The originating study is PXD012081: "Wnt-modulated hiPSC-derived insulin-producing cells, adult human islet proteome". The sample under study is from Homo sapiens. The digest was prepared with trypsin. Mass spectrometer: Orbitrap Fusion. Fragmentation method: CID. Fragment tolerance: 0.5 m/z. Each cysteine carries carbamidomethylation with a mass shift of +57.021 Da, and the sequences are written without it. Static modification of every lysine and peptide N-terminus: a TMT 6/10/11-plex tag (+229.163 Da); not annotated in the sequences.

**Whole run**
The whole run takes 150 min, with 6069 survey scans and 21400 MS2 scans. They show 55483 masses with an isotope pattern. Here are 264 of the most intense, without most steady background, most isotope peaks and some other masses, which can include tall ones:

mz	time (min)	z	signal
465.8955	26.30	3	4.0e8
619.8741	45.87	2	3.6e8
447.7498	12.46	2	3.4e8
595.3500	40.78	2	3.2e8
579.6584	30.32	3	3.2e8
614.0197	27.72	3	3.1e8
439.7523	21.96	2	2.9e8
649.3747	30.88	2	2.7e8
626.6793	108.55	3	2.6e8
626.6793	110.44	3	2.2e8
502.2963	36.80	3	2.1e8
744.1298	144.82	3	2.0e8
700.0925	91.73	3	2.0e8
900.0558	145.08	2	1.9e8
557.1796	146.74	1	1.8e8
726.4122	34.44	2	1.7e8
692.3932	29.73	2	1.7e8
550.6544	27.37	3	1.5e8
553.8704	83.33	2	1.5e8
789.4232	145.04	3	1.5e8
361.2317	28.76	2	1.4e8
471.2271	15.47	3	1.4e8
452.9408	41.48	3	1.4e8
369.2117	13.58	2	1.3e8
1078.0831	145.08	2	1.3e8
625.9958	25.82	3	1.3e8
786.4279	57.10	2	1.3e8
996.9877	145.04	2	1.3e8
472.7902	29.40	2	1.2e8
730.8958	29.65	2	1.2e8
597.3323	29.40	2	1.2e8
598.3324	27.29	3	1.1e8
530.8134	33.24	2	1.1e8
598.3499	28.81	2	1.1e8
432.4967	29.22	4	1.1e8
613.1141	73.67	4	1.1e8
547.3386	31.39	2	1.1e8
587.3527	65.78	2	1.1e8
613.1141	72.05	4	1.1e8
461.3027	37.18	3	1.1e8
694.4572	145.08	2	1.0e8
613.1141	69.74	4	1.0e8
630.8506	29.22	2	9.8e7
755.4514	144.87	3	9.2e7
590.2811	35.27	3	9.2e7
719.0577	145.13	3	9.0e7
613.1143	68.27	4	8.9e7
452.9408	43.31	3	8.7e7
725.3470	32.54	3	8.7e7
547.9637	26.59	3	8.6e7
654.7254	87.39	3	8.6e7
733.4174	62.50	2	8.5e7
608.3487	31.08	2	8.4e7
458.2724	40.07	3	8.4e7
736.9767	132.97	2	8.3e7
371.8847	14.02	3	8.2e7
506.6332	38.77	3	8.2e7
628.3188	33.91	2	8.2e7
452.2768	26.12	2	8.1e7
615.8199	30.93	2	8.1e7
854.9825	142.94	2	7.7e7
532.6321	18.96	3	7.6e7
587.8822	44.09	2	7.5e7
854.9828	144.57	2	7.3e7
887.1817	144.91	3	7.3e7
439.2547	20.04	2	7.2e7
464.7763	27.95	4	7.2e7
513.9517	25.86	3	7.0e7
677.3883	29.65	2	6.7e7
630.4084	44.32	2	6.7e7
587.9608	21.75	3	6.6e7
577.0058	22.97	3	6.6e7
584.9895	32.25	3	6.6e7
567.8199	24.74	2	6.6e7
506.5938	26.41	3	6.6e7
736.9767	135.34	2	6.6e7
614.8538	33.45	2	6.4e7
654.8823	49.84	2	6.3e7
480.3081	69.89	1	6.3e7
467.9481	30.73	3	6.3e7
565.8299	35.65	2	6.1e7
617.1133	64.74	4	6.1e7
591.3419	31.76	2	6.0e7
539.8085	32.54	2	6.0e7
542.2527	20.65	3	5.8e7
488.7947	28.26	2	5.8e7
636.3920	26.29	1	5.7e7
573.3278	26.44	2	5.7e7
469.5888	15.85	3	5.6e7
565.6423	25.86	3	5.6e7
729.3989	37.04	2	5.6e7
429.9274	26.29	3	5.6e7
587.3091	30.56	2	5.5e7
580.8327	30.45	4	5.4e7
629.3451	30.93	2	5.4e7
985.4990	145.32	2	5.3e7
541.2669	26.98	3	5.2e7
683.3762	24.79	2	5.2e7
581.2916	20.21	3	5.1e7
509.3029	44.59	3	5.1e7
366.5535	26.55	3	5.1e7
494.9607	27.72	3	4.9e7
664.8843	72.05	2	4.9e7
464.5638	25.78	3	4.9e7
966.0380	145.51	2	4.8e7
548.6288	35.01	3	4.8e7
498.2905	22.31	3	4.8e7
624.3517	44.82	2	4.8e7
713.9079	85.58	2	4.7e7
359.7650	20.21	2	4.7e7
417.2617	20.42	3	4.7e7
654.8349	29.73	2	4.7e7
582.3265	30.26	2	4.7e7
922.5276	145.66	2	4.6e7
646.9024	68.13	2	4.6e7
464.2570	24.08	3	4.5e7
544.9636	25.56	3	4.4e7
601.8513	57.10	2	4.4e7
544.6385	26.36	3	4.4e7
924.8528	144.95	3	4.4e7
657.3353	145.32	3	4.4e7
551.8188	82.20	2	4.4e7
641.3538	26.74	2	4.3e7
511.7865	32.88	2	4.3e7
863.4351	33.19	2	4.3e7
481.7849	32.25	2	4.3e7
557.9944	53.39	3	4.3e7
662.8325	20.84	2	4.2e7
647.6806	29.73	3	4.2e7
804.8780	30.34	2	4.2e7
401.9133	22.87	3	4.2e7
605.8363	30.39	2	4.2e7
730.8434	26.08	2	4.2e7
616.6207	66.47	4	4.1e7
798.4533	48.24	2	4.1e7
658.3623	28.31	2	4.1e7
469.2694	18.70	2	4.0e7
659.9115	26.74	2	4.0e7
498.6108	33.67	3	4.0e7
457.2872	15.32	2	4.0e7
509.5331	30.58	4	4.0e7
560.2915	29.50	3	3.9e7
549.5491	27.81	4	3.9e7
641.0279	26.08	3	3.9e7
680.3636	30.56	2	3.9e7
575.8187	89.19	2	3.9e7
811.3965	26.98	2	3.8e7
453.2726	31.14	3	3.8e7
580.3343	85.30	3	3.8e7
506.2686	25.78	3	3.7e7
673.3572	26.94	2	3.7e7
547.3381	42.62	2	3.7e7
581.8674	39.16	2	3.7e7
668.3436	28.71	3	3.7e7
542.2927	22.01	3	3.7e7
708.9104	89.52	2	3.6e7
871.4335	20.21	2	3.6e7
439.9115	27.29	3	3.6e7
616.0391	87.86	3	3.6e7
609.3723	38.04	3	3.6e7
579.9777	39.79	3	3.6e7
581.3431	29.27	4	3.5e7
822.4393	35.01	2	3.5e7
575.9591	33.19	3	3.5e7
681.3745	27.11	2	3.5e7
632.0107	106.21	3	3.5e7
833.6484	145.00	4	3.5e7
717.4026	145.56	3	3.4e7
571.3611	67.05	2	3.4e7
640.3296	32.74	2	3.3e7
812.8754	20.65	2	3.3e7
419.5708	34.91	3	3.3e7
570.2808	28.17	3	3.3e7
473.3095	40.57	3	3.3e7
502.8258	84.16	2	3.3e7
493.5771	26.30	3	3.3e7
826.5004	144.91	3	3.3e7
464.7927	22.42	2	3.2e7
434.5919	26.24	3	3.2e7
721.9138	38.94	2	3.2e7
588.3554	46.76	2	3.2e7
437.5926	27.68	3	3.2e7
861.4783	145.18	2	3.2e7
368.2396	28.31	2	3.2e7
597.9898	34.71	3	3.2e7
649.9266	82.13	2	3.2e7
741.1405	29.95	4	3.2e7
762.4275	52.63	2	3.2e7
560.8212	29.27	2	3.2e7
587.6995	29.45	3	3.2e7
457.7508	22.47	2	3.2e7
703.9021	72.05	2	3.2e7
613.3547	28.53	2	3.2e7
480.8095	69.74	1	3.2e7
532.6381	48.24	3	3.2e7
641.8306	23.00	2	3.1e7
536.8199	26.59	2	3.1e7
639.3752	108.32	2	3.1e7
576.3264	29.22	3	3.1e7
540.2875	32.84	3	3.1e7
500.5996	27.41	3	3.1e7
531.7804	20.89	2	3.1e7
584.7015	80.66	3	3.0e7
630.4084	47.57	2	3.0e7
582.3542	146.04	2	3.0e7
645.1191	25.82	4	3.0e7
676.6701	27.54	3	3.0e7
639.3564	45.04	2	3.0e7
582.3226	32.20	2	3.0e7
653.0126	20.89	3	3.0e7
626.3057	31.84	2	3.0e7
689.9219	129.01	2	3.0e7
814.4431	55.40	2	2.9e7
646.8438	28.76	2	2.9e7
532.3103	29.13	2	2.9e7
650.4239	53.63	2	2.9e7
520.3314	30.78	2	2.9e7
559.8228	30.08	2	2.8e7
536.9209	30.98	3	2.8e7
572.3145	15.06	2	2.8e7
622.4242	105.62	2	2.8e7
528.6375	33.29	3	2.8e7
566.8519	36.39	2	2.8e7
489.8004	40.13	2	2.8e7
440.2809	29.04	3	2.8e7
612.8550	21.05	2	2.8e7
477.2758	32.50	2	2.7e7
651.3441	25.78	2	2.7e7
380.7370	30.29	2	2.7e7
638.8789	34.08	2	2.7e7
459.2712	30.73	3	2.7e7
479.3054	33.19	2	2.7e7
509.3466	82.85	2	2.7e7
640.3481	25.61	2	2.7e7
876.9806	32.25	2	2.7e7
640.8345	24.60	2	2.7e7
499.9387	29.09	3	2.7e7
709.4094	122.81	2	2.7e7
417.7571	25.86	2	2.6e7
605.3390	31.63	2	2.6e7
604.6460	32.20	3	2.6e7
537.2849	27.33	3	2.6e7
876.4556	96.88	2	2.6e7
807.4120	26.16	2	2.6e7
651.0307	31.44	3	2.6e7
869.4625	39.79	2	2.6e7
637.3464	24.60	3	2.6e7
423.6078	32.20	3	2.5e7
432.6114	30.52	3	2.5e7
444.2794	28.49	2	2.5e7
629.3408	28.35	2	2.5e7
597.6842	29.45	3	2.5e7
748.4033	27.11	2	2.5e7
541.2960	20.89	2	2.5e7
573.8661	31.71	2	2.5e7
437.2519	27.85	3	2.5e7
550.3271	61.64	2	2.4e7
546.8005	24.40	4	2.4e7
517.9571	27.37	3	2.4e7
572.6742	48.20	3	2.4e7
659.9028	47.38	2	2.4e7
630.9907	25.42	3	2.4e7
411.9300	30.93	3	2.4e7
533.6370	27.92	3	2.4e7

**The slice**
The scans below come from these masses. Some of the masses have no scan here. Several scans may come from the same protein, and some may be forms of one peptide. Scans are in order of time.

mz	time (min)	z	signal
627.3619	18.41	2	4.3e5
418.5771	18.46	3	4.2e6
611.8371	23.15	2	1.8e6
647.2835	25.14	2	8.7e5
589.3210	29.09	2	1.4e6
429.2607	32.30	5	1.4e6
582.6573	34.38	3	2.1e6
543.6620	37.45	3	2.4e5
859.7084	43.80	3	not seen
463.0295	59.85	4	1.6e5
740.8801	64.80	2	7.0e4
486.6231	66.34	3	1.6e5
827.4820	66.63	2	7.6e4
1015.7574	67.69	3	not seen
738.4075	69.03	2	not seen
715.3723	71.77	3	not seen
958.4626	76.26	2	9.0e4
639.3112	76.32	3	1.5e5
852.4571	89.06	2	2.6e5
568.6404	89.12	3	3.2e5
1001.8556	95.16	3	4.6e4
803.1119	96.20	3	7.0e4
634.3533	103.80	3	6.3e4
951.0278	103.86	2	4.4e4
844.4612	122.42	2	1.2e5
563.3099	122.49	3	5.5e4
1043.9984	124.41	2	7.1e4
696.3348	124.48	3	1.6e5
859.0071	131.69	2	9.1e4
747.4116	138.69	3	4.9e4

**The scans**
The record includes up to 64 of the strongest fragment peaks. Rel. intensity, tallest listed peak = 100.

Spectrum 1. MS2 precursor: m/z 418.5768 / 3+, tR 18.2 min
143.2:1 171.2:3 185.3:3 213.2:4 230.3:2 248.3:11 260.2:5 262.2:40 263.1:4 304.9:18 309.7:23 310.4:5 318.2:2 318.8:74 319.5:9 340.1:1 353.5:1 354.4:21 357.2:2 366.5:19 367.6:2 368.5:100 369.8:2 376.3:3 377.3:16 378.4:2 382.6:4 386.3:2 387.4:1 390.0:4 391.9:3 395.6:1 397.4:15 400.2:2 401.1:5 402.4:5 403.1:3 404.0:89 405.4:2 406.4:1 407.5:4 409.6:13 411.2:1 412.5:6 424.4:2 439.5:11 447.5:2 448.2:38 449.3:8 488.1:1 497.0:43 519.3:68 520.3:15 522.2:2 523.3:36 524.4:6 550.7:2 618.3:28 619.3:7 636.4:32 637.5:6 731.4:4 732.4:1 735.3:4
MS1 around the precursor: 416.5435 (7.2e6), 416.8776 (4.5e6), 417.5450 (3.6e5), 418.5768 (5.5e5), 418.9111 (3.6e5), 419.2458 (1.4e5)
Best candidate: HGVIVAADSR (prob. 99%)
Annotation:
mz,ion
368.5,b5++
404.0,b6++
318.8,b4++
519.3,y5
497.0,b8++
262.2,y2
448.2,y4
523.3,b3
636.4,b4
618.3,y6
309.7,y6++
366.5,y7++
377.3,y3
520.3,y5 isotope
439.5,b7++
449.3,y4 isotope
619.3,y6 isotope
637.5,b4 isotope
524.4,b3 isotope
260.2,y5++
731.4,y7
424.4,b2
378.4,y3 isotope
732.4,y7 isotope

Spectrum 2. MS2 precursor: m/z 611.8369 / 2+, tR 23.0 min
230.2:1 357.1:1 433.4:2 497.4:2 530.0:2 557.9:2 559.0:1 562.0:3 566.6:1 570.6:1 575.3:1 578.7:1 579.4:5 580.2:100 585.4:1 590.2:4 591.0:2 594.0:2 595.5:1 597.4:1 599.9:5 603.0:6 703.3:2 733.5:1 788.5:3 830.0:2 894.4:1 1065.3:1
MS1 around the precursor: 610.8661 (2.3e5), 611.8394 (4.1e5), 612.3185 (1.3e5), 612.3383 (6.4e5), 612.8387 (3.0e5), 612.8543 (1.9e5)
Best candidate: VTQTELM[+15.9949]R (prob. 90%)
Annotation:
mz,ion
603.0,precursor-H2O++
788.5,b5

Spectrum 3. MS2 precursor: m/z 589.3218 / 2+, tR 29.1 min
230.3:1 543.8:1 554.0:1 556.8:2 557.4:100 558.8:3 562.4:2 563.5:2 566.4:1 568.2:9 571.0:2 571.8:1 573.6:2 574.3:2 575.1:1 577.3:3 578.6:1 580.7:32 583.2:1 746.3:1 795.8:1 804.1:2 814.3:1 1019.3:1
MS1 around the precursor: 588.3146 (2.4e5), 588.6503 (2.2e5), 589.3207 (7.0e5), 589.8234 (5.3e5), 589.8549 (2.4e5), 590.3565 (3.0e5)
Best candidate: AVQAM[+15.9949]WAR (prob. 60%); alternatively other (prob. 40%)
Annotation:
mz,ion
580.7,precursor-H2O++

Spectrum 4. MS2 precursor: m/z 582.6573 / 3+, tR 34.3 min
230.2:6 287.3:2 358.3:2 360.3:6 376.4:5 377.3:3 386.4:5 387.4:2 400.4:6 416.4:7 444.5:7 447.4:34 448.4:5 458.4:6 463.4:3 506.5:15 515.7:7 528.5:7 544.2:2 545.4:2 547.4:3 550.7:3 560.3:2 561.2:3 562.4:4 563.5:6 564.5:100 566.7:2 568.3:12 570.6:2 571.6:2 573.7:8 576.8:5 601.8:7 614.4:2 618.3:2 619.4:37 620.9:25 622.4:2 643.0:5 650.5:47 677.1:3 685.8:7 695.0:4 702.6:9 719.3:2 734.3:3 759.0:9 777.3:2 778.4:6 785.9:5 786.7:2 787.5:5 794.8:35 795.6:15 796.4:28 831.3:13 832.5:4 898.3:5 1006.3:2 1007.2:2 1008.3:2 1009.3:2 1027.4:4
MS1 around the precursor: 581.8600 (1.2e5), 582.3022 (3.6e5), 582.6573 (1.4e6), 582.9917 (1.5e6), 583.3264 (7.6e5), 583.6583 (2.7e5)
Best candidate: FEGRPVPDGDAK (prob. 99%)
Annotation:
mz,ion
564.5,b8++
650.5,b10++
619.4,y4
447.4,y2
620.9,y10++
506.5,b2
831.3,y6
702.6,b4-NH3
416.4,y6++
360.3,b4++
458.4,b6++
563.5,b3
448.4,y2 isotope
376.4,y1
562.4,y3
734.3,y5
719.3,b4

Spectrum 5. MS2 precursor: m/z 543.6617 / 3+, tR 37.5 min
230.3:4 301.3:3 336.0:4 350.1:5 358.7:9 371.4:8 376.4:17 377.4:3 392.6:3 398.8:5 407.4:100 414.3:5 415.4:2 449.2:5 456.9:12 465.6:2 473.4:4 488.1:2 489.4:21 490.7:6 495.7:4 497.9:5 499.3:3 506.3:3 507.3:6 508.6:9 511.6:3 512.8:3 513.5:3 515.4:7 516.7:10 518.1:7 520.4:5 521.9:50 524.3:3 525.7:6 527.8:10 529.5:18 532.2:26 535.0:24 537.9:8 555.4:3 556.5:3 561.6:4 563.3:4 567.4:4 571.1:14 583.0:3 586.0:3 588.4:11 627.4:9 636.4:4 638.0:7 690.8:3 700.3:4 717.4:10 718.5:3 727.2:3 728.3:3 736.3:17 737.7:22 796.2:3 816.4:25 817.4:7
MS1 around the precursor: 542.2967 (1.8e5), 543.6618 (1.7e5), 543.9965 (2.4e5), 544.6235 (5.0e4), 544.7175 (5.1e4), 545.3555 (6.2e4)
Best candidate: RSPQDVEVLK (prob. 99%)
Annotation:
mz,ion
407.4,b5++
816.4,y5
489.4,y2
376.4,y1
571.1,b8++
456.9,b6++
588.4,y3
717.4,y4
627.4,b9++
537.9,precursor-H2O+++
817.4,y5 isotope
473.4,b2
377.4,y1 isotope
718.5,y4 isotope

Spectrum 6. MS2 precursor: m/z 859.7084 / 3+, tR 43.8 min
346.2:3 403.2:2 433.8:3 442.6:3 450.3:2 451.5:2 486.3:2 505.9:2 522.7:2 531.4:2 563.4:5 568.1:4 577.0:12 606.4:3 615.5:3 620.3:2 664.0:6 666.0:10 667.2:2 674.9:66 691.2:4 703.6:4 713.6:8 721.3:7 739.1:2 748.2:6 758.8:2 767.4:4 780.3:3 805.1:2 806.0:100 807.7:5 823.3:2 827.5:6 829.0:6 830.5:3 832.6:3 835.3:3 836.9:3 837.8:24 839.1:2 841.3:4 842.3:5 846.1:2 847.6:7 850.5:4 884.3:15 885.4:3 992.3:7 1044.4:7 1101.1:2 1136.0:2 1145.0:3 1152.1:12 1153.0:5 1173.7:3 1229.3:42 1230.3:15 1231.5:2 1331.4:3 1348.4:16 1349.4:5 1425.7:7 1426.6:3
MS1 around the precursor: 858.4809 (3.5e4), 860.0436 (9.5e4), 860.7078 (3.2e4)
Best candidate: GYIGTYCGQPVCEN[+0.9840]GCQNGGR (prob. 98%)
Annotation:
mz,ion
674.9,y12++
1229.3,b9
1348.4,y12
884.3,b6
1230.3,b9 isotope
577.0,y10++
1152.1,y10
666.0,y12-H2O++ or y12-NH3++
721.3,b5
1044.4,b7
1425.7,b11
992.3,y9
748.2,y7
563.4,b3
1349.4,y12 isotope
1153.0,y10 isotope
767.4,y14++
691.2,y6
1145.0,b18++
885.4,b6 isotope
346.2,y6++
1426.6,b11 isotope
450.3,b2
620.3,b4

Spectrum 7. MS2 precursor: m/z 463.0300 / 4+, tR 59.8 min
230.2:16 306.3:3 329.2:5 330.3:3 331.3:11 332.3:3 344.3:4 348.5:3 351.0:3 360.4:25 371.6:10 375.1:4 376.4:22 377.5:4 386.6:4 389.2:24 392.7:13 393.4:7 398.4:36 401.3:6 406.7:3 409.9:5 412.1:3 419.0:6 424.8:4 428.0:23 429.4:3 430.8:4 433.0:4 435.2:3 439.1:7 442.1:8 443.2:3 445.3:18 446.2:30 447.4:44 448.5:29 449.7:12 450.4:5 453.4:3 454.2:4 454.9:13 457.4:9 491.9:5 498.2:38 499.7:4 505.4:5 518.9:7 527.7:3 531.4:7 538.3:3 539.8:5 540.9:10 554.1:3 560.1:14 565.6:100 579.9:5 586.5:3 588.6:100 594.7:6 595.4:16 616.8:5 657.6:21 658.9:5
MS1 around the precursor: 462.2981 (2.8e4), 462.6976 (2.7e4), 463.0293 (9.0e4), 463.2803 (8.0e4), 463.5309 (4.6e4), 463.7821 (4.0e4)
Best candidate: FAGRNFRNPLAK (prob. 99%)
Annotation:
mz,ion
447.4,y2
398.4,b8+++
376.4,y1
657.6,y4
331.3,b4++
505.4,b3

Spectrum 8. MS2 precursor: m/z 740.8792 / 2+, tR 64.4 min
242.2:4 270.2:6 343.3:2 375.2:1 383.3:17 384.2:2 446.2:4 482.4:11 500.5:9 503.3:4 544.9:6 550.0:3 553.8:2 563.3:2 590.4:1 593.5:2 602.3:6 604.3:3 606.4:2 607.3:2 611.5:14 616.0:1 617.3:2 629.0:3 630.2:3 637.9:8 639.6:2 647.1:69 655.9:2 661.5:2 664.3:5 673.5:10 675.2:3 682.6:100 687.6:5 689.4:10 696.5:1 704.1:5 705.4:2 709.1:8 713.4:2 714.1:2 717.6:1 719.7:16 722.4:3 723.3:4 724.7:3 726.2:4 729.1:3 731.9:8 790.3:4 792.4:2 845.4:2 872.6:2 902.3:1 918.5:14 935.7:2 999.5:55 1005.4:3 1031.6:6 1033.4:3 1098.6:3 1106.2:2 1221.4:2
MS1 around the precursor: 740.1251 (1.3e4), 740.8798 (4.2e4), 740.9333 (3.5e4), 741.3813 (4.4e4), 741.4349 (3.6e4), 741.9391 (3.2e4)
Best candidate: ISCVTQSTDAAV (prob. 90%)
Annotation:
mz,ion
918.5,b6
689.4,b4
731.9,precursor-H2O++
790.3,b5
242.2,y3-H2O
1005.4,b7
1033.4,y10-H2O
792.4,y8
661.5,a4
375.2,y4

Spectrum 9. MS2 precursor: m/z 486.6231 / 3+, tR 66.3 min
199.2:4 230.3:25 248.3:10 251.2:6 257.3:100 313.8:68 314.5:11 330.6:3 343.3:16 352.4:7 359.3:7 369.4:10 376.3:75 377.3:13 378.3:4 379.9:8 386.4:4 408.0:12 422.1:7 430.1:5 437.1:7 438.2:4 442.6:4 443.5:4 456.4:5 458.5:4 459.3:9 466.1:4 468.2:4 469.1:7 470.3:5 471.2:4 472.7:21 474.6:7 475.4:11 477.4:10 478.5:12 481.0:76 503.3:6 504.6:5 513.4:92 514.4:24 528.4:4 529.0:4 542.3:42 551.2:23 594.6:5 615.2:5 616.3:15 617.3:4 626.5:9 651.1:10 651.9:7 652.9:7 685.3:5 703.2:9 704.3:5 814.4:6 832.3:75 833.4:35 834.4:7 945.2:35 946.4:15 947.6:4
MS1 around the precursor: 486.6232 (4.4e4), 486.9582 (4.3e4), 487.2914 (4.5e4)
Best candidate: LCLSEIHK (prob. 99%)
Annotation:
mz,ion
257.3,y2++
513.4,y2
481.0,precursor-H2O+++
832.3,b5
376.3,y1
313.8,y3++
542.3,b7++
833.4,b5 isotope
514.4,y2 isotope
343.3,b1
616.3,b3
377.3,y1 isotope
478.5,y6++
408.0,b5-H2O++
475.4,a2
369.4,y4-H2O++
703.2,b4
626.5,y3
352.4,b4++
359.3,y1-NH3
503.3,b2
814.4,b5-H2O
704.3,b4 isotope
617.3,b3 isotope

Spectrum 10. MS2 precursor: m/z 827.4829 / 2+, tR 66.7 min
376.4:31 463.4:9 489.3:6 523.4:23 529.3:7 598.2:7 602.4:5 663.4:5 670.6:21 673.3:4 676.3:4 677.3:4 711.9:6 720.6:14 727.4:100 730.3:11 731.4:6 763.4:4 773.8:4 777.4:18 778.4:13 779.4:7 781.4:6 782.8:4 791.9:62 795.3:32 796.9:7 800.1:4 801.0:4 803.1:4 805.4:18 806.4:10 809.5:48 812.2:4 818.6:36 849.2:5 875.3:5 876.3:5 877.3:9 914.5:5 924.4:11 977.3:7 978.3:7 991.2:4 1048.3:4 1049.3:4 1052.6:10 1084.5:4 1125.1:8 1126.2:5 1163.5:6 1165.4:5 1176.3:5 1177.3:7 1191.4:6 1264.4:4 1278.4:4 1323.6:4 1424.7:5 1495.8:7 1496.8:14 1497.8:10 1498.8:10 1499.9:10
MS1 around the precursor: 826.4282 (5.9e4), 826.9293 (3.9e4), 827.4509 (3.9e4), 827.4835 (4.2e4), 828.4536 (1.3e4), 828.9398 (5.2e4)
Best candidate: TGTLQFNTVSK (prob. 99%)
Annotation:
mz,ion
818.6,precursor-H2O++
376.4,y1
777.4,y5
924.4,y6
730.3,b5
1052.6,y7
463.4,y2
877.3,b6
489.3,b3
731.4,b5 isotope
663.4,y4
602.4,b4
1323.6,y10

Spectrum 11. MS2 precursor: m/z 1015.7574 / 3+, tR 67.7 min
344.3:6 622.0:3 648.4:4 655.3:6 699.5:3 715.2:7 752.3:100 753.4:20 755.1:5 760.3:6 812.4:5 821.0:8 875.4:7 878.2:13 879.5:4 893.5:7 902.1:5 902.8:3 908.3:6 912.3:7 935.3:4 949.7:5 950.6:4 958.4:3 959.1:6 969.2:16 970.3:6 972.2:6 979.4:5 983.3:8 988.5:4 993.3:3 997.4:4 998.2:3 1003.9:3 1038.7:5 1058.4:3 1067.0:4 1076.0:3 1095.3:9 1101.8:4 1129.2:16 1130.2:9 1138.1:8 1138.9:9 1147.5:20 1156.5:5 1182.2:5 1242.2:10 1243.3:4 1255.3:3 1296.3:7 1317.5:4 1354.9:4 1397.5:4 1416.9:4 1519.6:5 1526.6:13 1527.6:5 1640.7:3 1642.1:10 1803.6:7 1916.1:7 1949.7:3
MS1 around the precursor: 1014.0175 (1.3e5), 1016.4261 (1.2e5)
Best candidate: NPCNYGCSNTEGGYLCGCPPGYYR (prob. 99%)
Annotation:
mz,ion
752.3,y6
1147.5,b18++
753.4,y6 isotope
969.2,y8
1129.2,y9
878.2,b5
1526.6,b11
1242.2,y10
1138.9,b18-H2O++ or b18-NH3++
1130.2,y9 isotope
1095.3,b7
821.0,b13++
1296.3,b9
1803.6,b14
715.2,b4
875.4,y15++
912.3,y7
760.3,y13++
970.3,y8 isotope
655.3,y5
1182.2,b8
1527.6,b11 isotope
1038.7,b16++
1519.6,y13
935.3,b6
1397.5,b10
1243.3,y10 isotope
1058.4,b17-H2O++

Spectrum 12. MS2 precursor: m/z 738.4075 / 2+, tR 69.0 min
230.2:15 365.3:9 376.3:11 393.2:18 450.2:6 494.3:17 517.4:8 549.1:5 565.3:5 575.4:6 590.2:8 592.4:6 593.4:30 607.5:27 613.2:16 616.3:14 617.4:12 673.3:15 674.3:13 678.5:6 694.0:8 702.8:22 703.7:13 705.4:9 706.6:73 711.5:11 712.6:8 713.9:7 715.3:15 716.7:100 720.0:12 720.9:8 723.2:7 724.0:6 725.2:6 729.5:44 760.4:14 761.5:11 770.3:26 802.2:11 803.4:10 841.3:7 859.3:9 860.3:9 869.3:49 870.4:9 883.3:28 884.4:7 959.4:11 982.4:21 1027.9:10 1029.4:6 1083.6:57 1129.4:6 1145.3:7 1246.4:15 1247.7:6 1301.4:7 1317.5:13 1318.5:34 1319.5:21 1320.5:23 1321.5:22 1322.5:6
Best candidate: YTVIYPYTAR (prob. 99%)
Annotation:
mz,ion
706.6,b4
1083.6,y9
869.3,b5
729.5,precursor-H2O++
593.4,b3
883.3,y7
607.5,y5
770.3,y6
982.4,y8
393.2,b1
494.3,b2
870.4,b5 isotope
365.3,a1
590.2,y5-NH3
884.4,y7 isotope
1129.4,b7
575.4,b3-H2O
678.5,a4
565.3,a3

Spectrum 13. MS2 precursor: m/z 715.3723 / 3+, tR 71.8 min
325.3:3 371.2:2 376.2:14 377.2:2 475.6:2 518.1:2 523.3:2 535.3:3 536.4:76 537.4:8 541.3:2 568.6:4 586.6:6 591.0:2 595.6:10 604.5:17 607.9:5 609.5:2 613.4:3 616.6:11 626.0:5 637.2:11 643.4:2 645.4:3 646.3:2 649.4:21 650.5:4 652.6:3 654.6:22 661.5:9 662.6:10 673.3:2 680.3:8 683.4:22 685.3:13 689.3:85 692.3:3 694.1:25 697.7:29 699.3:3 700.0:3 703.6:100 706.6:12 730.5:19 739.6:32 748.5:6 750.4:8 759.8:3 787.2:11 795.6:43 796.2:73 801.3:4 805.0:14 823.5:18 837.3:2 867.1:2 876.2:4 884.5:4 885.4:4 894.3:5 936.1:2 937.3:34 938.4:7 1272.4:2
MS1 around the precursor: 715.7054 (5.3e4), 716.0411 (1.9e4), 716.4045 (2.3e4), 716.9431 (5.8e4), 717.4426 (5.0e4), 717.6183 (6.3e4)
Best candidate: TYDTINPTDGSTICK (prob. 99%)
Annotation:
mz,ion
536.4,y2
796.2,b13-H2O++
937.3,b6
739.6,b12-H2O++
697.7,b11++
654.6,b10++
649.4,y3
823.5,b5
604.5,y9++
805.0,b13++
376.2,y1
661.5,y10++
537.4,y2 isotope
750.4,y4
938.4,b6 isotope
748.5,b12++
626.0,b9++
568.6,b8++
650.5,y3 isotope
645.4,b10-H2O++
325.3,y3++
692.3,b4-H2O
377.2,y1 isotope
609.5,b3

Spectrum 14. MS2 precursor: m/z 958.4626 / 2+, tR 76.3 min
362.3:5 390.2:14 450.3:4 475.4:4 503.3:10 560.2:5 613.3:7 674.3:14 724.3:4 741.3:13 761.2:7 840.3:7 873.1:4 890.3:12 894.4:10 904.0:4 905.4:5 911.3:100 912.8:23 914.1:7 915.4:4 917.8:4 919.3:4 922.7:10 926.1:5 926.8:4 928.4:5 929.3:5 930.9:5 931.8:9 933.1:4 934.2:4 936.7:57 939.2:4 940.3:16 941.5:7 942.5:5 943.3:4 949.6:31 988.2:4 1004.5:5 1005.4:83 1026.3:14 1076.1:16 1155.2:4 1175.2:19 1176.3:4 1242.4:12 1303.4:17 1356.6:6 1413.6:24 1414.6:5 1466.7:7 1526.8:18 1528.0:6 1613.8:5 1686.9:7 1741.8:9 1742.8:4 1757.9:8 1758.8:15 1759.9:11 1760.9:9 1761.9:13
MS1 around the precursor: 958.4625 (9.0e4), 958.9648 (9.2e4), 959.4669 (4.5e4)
Best candidate: CLGNSEDAVQYFQR (prob. 99%)
Annotation:
mz,ion
911.3,y7
1005.4,b7
949.6,precursor-H2O++
1413.6,y12
1175.2,b9
1526.8,y13
1303.4,b10
1076.1,b8
674.3,b4
1026.3,y8
390.2,b1
741.3,y5
1242.4,y10
890.3,b6
894.4,y7-NH3
503.3,b2
1741.8,b13
1466.7,b11
840.3,y6
761.2,b5
613.3,y4
1356.6,y11
1613.8,b12
1414.6,y12 isotope
362.3,a1
560.2,b3
1742.8,b13 isotope
450.3,y3
724.3,y5-NH3
1176.3,b9 isotope
873.1,b6-NH3

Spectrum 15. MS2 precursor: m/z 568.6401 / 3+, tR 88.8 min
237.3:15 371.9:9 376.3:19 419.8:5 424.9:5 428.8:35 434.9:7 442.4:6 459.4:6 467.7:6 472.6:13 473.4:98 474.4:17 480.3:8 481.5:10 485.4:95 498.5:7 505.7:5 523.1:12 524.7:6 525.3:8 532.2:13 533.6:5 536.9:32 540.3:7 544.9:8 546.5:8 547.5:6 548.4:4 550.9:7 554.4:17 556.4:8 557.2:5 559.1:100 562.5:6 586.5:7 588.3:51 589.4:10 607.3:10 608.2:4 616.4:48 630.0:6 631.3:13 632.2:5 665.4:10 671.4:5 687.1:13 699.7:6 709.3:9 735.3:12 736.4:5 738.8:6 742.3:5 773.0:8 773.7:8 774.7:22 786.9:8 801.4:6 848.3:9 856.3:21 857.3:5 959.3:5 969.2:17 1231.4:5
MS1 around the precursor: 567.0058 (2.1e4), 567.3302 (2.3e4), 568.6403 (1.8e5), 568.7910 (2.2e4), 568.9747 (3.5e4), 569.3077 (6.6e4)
Best candidate: SAASYM[+15.9949]LFDPK (prob. 99%)
Annotation:
mz,ion
559.1,b8++
473.4,y2
485.4,b7++
588.3,y3
616.4,b9++
428.8,b6++
856.3,b6
376.3,y1
969.2,b7
474.4,y2 isotope
237.3,y2++
735.3,y4
589.4,y3 isotope
607.3,b9-H2O++
848.3,y5
709.3,b5
498.5,y6++
1231.4,b9
424.9,y5++
857.3,b6 isotope
736.4,y4 isotope

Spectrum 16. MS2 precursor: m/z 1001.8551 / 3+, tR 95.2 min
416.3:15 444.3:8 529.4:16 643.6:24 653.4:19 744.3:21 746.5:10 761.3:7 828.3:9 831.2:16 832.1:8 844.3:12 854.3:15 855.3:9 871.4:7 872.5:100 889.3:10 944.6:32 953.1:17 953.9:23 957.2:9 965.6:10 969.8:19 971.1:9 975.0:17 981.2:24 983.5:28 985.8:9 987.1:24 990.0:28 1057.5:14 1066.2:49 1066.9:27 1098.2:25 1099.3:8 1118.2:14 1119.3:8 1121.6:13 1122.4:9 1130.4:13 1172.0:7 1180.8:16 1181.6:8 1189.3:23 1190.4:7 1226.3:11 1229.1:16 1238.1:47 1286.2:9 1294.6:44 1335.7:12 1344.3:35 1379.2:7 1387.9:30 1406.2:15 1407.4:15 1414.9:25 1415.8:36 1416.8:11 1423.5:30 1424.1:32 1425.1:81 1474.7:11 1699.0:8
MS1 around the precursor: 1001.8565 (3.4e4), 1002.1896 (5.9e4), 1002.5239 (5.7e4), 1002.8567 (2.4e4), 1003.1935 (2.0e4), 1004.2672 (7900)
Best candidate: SVLNTQPEQTNAGEVASSLSSTEIRR (prob. 99%)
Annotation:
mz,ion
872.5,b6
1066.2,y20++
1238.1,y23++
1294.6,y24++
1344.3,y25++
944.6,y8-NH3 or y18-H2O++
643.6,b4
953.9,y18++
744.3,b5 or y6-NH3
969.8,b7 or b17-H2O++
653.4,y12++
529.4,b3
1406.2,b25-H2O++
416.3,b2
1130.4,y21++
746.5,y14++
889.3,y17++
444.3,y3
1699.0,b14
1172.0,y22-H2O++
761.3,y6

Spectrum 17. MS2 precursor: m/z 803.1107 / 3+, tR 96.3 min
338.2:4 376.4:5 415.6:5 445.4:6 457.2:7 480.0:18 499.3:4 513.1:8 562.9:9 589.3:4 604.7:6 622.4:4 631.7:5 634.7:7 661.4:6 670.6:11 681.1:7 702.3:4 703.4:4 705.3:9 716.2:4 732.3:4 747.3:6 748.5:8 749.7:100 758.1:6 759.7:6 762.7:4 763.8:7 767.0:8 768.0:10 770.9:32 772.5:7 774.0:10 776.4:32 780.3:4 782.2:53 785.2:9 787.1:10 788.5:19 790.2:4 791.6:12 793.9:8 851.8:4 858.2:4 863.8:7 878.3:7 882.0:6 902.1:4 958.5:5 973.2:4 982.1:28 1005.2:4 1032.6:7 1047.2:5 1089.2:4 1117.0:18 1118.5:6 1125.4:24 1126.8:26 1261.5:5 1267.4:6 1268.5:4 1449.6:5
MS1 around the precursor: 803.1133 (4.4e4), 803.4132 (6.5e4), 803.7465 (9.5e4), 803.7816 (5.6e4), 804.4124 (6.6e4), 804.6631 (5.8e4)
Best candidate: NTPYVNEVSTDEALLKR (prob. 99%)
Annotation:
mz,ion
776.4,a5
982.1,y15++
480.0,y6++
1117.0,b16++
705.3,b4
793.9,y12-NH3++ or y12-H2O++
1032.6,y16++
681.1,y10++
445.4,b2
882.0,b14++
1449.6,b11
958.5,y6

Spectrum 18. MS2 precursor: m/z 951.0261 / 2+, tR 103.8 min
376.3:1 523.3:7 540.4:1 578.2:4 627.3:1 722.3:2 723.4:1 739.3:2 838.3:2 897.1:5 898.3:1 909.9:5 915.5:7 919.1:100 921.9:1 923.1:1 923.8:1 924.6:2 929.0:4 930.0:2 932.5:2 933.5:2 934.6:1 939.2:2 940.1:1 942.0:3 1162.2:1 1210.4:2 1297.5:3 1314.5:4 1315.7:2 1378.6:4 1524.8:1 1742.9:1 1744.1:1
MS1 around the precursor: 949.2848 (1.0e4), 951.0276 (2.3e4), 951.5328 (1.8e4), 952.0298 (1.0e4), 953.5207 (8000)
Best candidate: M[+15.9949]GAVSGTLTVTDFK (prob. 90%)
Annotation:
mz,ion
523.3,y2
1297.5,y10
942.0,precursor-H2O++
838.3,y5
739.3,y4

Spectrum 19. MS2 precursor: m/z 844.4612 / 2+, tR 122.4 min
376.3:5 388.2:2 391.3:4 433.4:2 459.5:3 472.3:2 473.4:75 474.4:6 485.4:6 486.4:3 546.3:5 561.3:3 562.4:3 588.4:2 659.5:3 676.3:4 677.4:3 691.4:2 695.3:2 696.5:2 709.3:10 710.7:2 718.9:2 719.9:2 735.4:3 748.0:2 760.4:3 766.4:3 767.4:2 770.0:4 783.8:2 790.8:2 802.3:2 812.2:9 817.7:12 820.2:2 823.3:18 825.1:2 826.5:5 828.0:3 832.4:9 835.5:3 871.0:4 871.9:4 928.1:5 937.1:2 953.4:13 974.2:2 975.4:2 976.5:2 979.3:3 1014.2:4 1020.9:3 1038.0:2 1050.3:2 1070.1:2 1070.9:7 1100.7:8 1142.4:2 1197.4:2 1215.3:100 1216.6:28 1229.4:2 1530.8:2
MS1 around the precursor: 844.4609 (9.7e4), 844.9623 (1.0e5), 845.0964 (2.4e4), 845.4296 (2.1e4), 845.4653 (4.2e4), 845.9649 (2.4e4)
Compared with scan 15, the neutral mass is about 15.99 Da lighter. Recurring here: that scan's b5, y1, y2, y3 and y4. Moved by the same mass: scan 15's b7 to 953.4.
Best candidate: SAASYMLFDPK (prob. 99%)
Annotation:
mz,ion
473.4,y2
953.4,b7
709.3,b5
474.4,y2 isotope
376.3,y1
546.3,b4
735.4,y4
835.5,precursor-H2O++
588.4,y3
691.4,b5-H2O
388.2,b2

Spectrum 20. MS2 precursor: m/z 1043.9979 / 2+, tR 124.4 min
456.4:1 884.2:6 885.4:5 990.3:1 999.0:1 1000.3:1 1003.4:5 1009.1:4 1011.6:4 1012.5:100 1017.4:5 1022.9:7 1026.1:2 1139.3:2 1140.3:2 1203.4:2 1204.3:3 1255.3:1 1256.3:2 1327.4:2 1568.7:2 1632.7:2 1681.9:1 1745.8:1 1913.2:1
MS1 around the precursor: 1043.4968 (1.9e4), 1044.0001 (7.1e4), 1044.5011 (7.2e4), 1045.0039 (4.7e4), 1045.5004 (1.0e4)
Best candidate: LLGTM[+15.9949]AGGAADCSFWER (prob. 90%)
Annotation:
mz,ion
884.2,y6
1017.4,b9
1203.4,b11

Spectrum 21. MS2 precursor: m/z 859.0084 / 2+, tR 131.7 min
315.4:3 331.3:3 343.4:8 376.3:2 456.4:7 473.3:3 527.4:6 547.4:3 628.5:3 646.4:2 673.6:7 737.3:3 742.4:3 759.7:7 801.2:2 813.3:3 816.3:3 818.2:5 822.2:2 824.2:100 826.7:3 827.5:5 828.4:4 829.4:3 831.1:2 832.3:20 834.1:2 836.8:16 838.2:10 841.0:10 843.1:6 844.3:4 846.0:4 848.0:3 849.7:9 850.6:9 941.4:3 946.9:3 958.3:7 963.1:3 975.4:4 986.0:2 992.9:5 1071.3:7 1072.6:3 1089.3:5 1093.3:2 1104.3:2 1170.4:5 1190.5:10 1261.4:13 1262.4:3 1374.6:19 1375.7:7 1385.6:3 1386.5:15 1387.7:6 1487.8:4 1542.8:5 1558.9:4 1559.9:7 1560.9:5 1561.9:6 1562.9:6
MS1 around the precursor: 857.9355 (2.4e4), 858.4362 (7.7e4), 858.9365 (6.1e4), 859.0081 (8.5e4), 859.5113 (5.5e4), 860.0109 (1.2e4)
Best candidate: ILATNSELVGTLTR (prob. 99%)
Annotation:
mz,ion
1374.6,y13
1261.4,y12
1190.5,y11
849.7,precursor-H2O++
343.4,b1
456.4,b2
1375.7,y13 isotope
527.4,b3
1542.8,b13
1170.4,b9
975.4,y9
1262.4,y12 isotope
1072.6,y10-NH3
547.4,y5
941.4,b7-NH3
646.4,y6

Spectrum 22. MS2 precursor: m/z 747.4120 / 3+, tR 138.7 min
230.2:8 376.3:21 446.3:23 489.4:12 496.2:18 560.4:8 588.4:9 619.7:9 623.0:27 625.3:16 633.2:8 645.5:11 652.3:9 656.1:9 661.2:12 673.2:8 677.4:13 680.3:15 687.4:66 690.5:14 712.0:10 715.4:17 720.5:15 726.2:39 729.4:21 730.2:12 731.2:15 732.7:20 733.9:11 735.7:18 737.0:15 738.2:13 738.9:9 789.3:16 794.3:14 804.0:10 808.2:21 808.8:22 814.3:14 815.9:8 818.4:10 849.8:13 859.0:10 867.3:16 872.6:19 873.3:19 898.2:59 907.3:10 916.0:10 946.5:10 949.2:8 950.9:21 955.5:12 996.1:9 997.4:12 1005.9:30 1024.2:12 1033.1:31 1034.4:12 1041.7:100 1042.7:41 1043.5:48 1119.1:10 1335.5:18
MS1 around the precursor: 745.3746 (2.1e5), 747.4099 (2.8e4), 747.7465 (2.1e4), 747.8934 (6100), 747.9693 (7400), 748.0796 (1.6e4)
Best candidate: TDSQILKELEESSFR (prob. 99%)
Annotation:
mz,ion
687.4,b8++
898.2,y13++
623.0,b7++
446.3,b2
808.8,b10++
873.3,b11++
496.2,y4
625.3,y5
867.3,y7
677.4,y9++
661.2,b4
955.5,y14++

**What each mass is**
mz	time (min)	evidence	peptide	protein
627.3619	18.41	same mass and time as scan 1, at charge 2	HGVIVAADSR	PSMB5
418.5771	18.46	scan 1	HGVIVAADSR	PSMB5
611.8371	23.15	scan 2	VTQTELM[+15.9949]R	AKAP9
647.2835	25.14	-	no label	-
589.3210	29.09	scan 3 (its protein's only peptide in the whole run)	AVQAM[+15.9949]WAR (uncertain)	CYGB, if the peptide is right (rests on one peptide)
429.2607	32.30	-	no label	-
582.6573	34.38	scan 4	FEGRPVPDGDAK	SH3PXD2B
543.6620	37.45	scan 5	RSPQDVEVLK	AKAP9
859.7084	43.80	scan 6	GYIGTYCGQPVCEN[+0.9840]GCQNGGR	FBN2
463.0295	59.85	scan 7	FAGRNFRNPLAK	ENO1
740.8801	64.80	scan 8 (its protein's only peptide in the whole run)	ISCVTQSTDAAV	CMTM7 (rests on one peptide)
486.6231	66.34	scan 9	LCLSEIHK	INSR
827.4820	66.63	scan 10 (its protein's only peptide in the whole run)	TGTLQFNTVSK	JAM2 (rests on one peptide)
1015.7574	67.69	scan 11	NPCNYGCSNTEGGYLCGCPPGYYR	FBN2
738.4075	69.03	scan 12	YTVIYPYTAR	SH3PXD2B
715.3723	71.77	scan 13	TYDTINPTDGSTICK	ALDH1L2
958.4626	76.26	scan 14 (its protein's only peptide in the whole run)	CLGNSEDAVQYFQR	TTC39C (rests on one peptide)
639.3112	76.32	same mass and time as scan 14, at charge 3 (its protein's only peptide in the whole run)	CLGNSEDAVQYFQR	TTC39C (rests on one peptide)
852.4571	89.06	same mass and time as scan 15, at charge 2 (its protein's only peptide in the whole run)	SAASYM[+15.9949]LFDPK	P3H4 (rests on one peptide)
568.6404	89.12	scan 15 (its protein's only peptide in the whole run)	SAASYM[+15.9949]LFDPK	P3H4 (rests on one peptide)
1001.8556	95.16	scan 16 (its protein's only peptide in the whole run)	SVLNTQPEQTNAGEVASSLSSTEIRR	NSD3 (rests on one peptide)
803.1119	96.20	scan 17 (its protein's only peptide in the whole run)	NTPYVNEVSTDEALLKR	CENPE (rests on one peptide)
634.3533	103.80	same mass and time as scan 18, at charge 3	M[+15.9949]GAVSGTLTVTDFK	MTMR1
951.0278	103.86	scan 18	M[+15.9949]GAVSGTLTVTDFK	MTMR1
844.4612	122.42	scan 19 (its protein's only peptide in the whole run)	SAASYMLFDPK	P3H4 (rests on one peptide)
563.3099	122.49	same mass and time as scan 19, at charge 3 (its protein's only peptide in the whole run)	SAASYMLFDPK	P3H4 (rests on one peptide)
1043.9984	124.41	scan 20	LLGTM[+15.9949]AGGAADCSFWER	PSMB5
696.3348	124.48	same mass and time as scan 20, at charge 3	LLGTM[+15.9949]AGGAADCSFWER	PSMB5
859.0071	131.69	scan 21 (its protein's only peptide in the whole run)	ILATNSELVGTLTR	TAF4 (rests on one peptide)
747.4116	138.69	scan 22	TDSQILKELEESSFR	INSR

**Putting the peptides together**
- Scans 1 and 20: 2 peptides of Proteasome subunit beta type-5 (PSMB5, P28074). These scans cover residues 69-78 and 100-116 of its 263 residues.
- Scans 2 and 5: 2 peptides of A-kinase anchor protein 9 (AKAP9, Q99996). These scans cover residues 1873-1880 and 2664-2673 of its 3907 residues.
- Scans 4 and 12: 2 peptides of SH3 and PX domain-containing protein 2B (SH3PXD2B, A1X283). These scans cover residues 226-235 and 325-336 of its 911 residues.
- Scans 6 and 11: 2 peptides of Fibrillin-2 (FBN2, P35556). These scans cover residues 169-189 and 2704-2727 of its 2912 residues.
- Scans 9 and 22: 2 peptides of Insulin receptor (INSR, P06213). These scans cover residues 461-468 and 715-729 of its 1382 residues.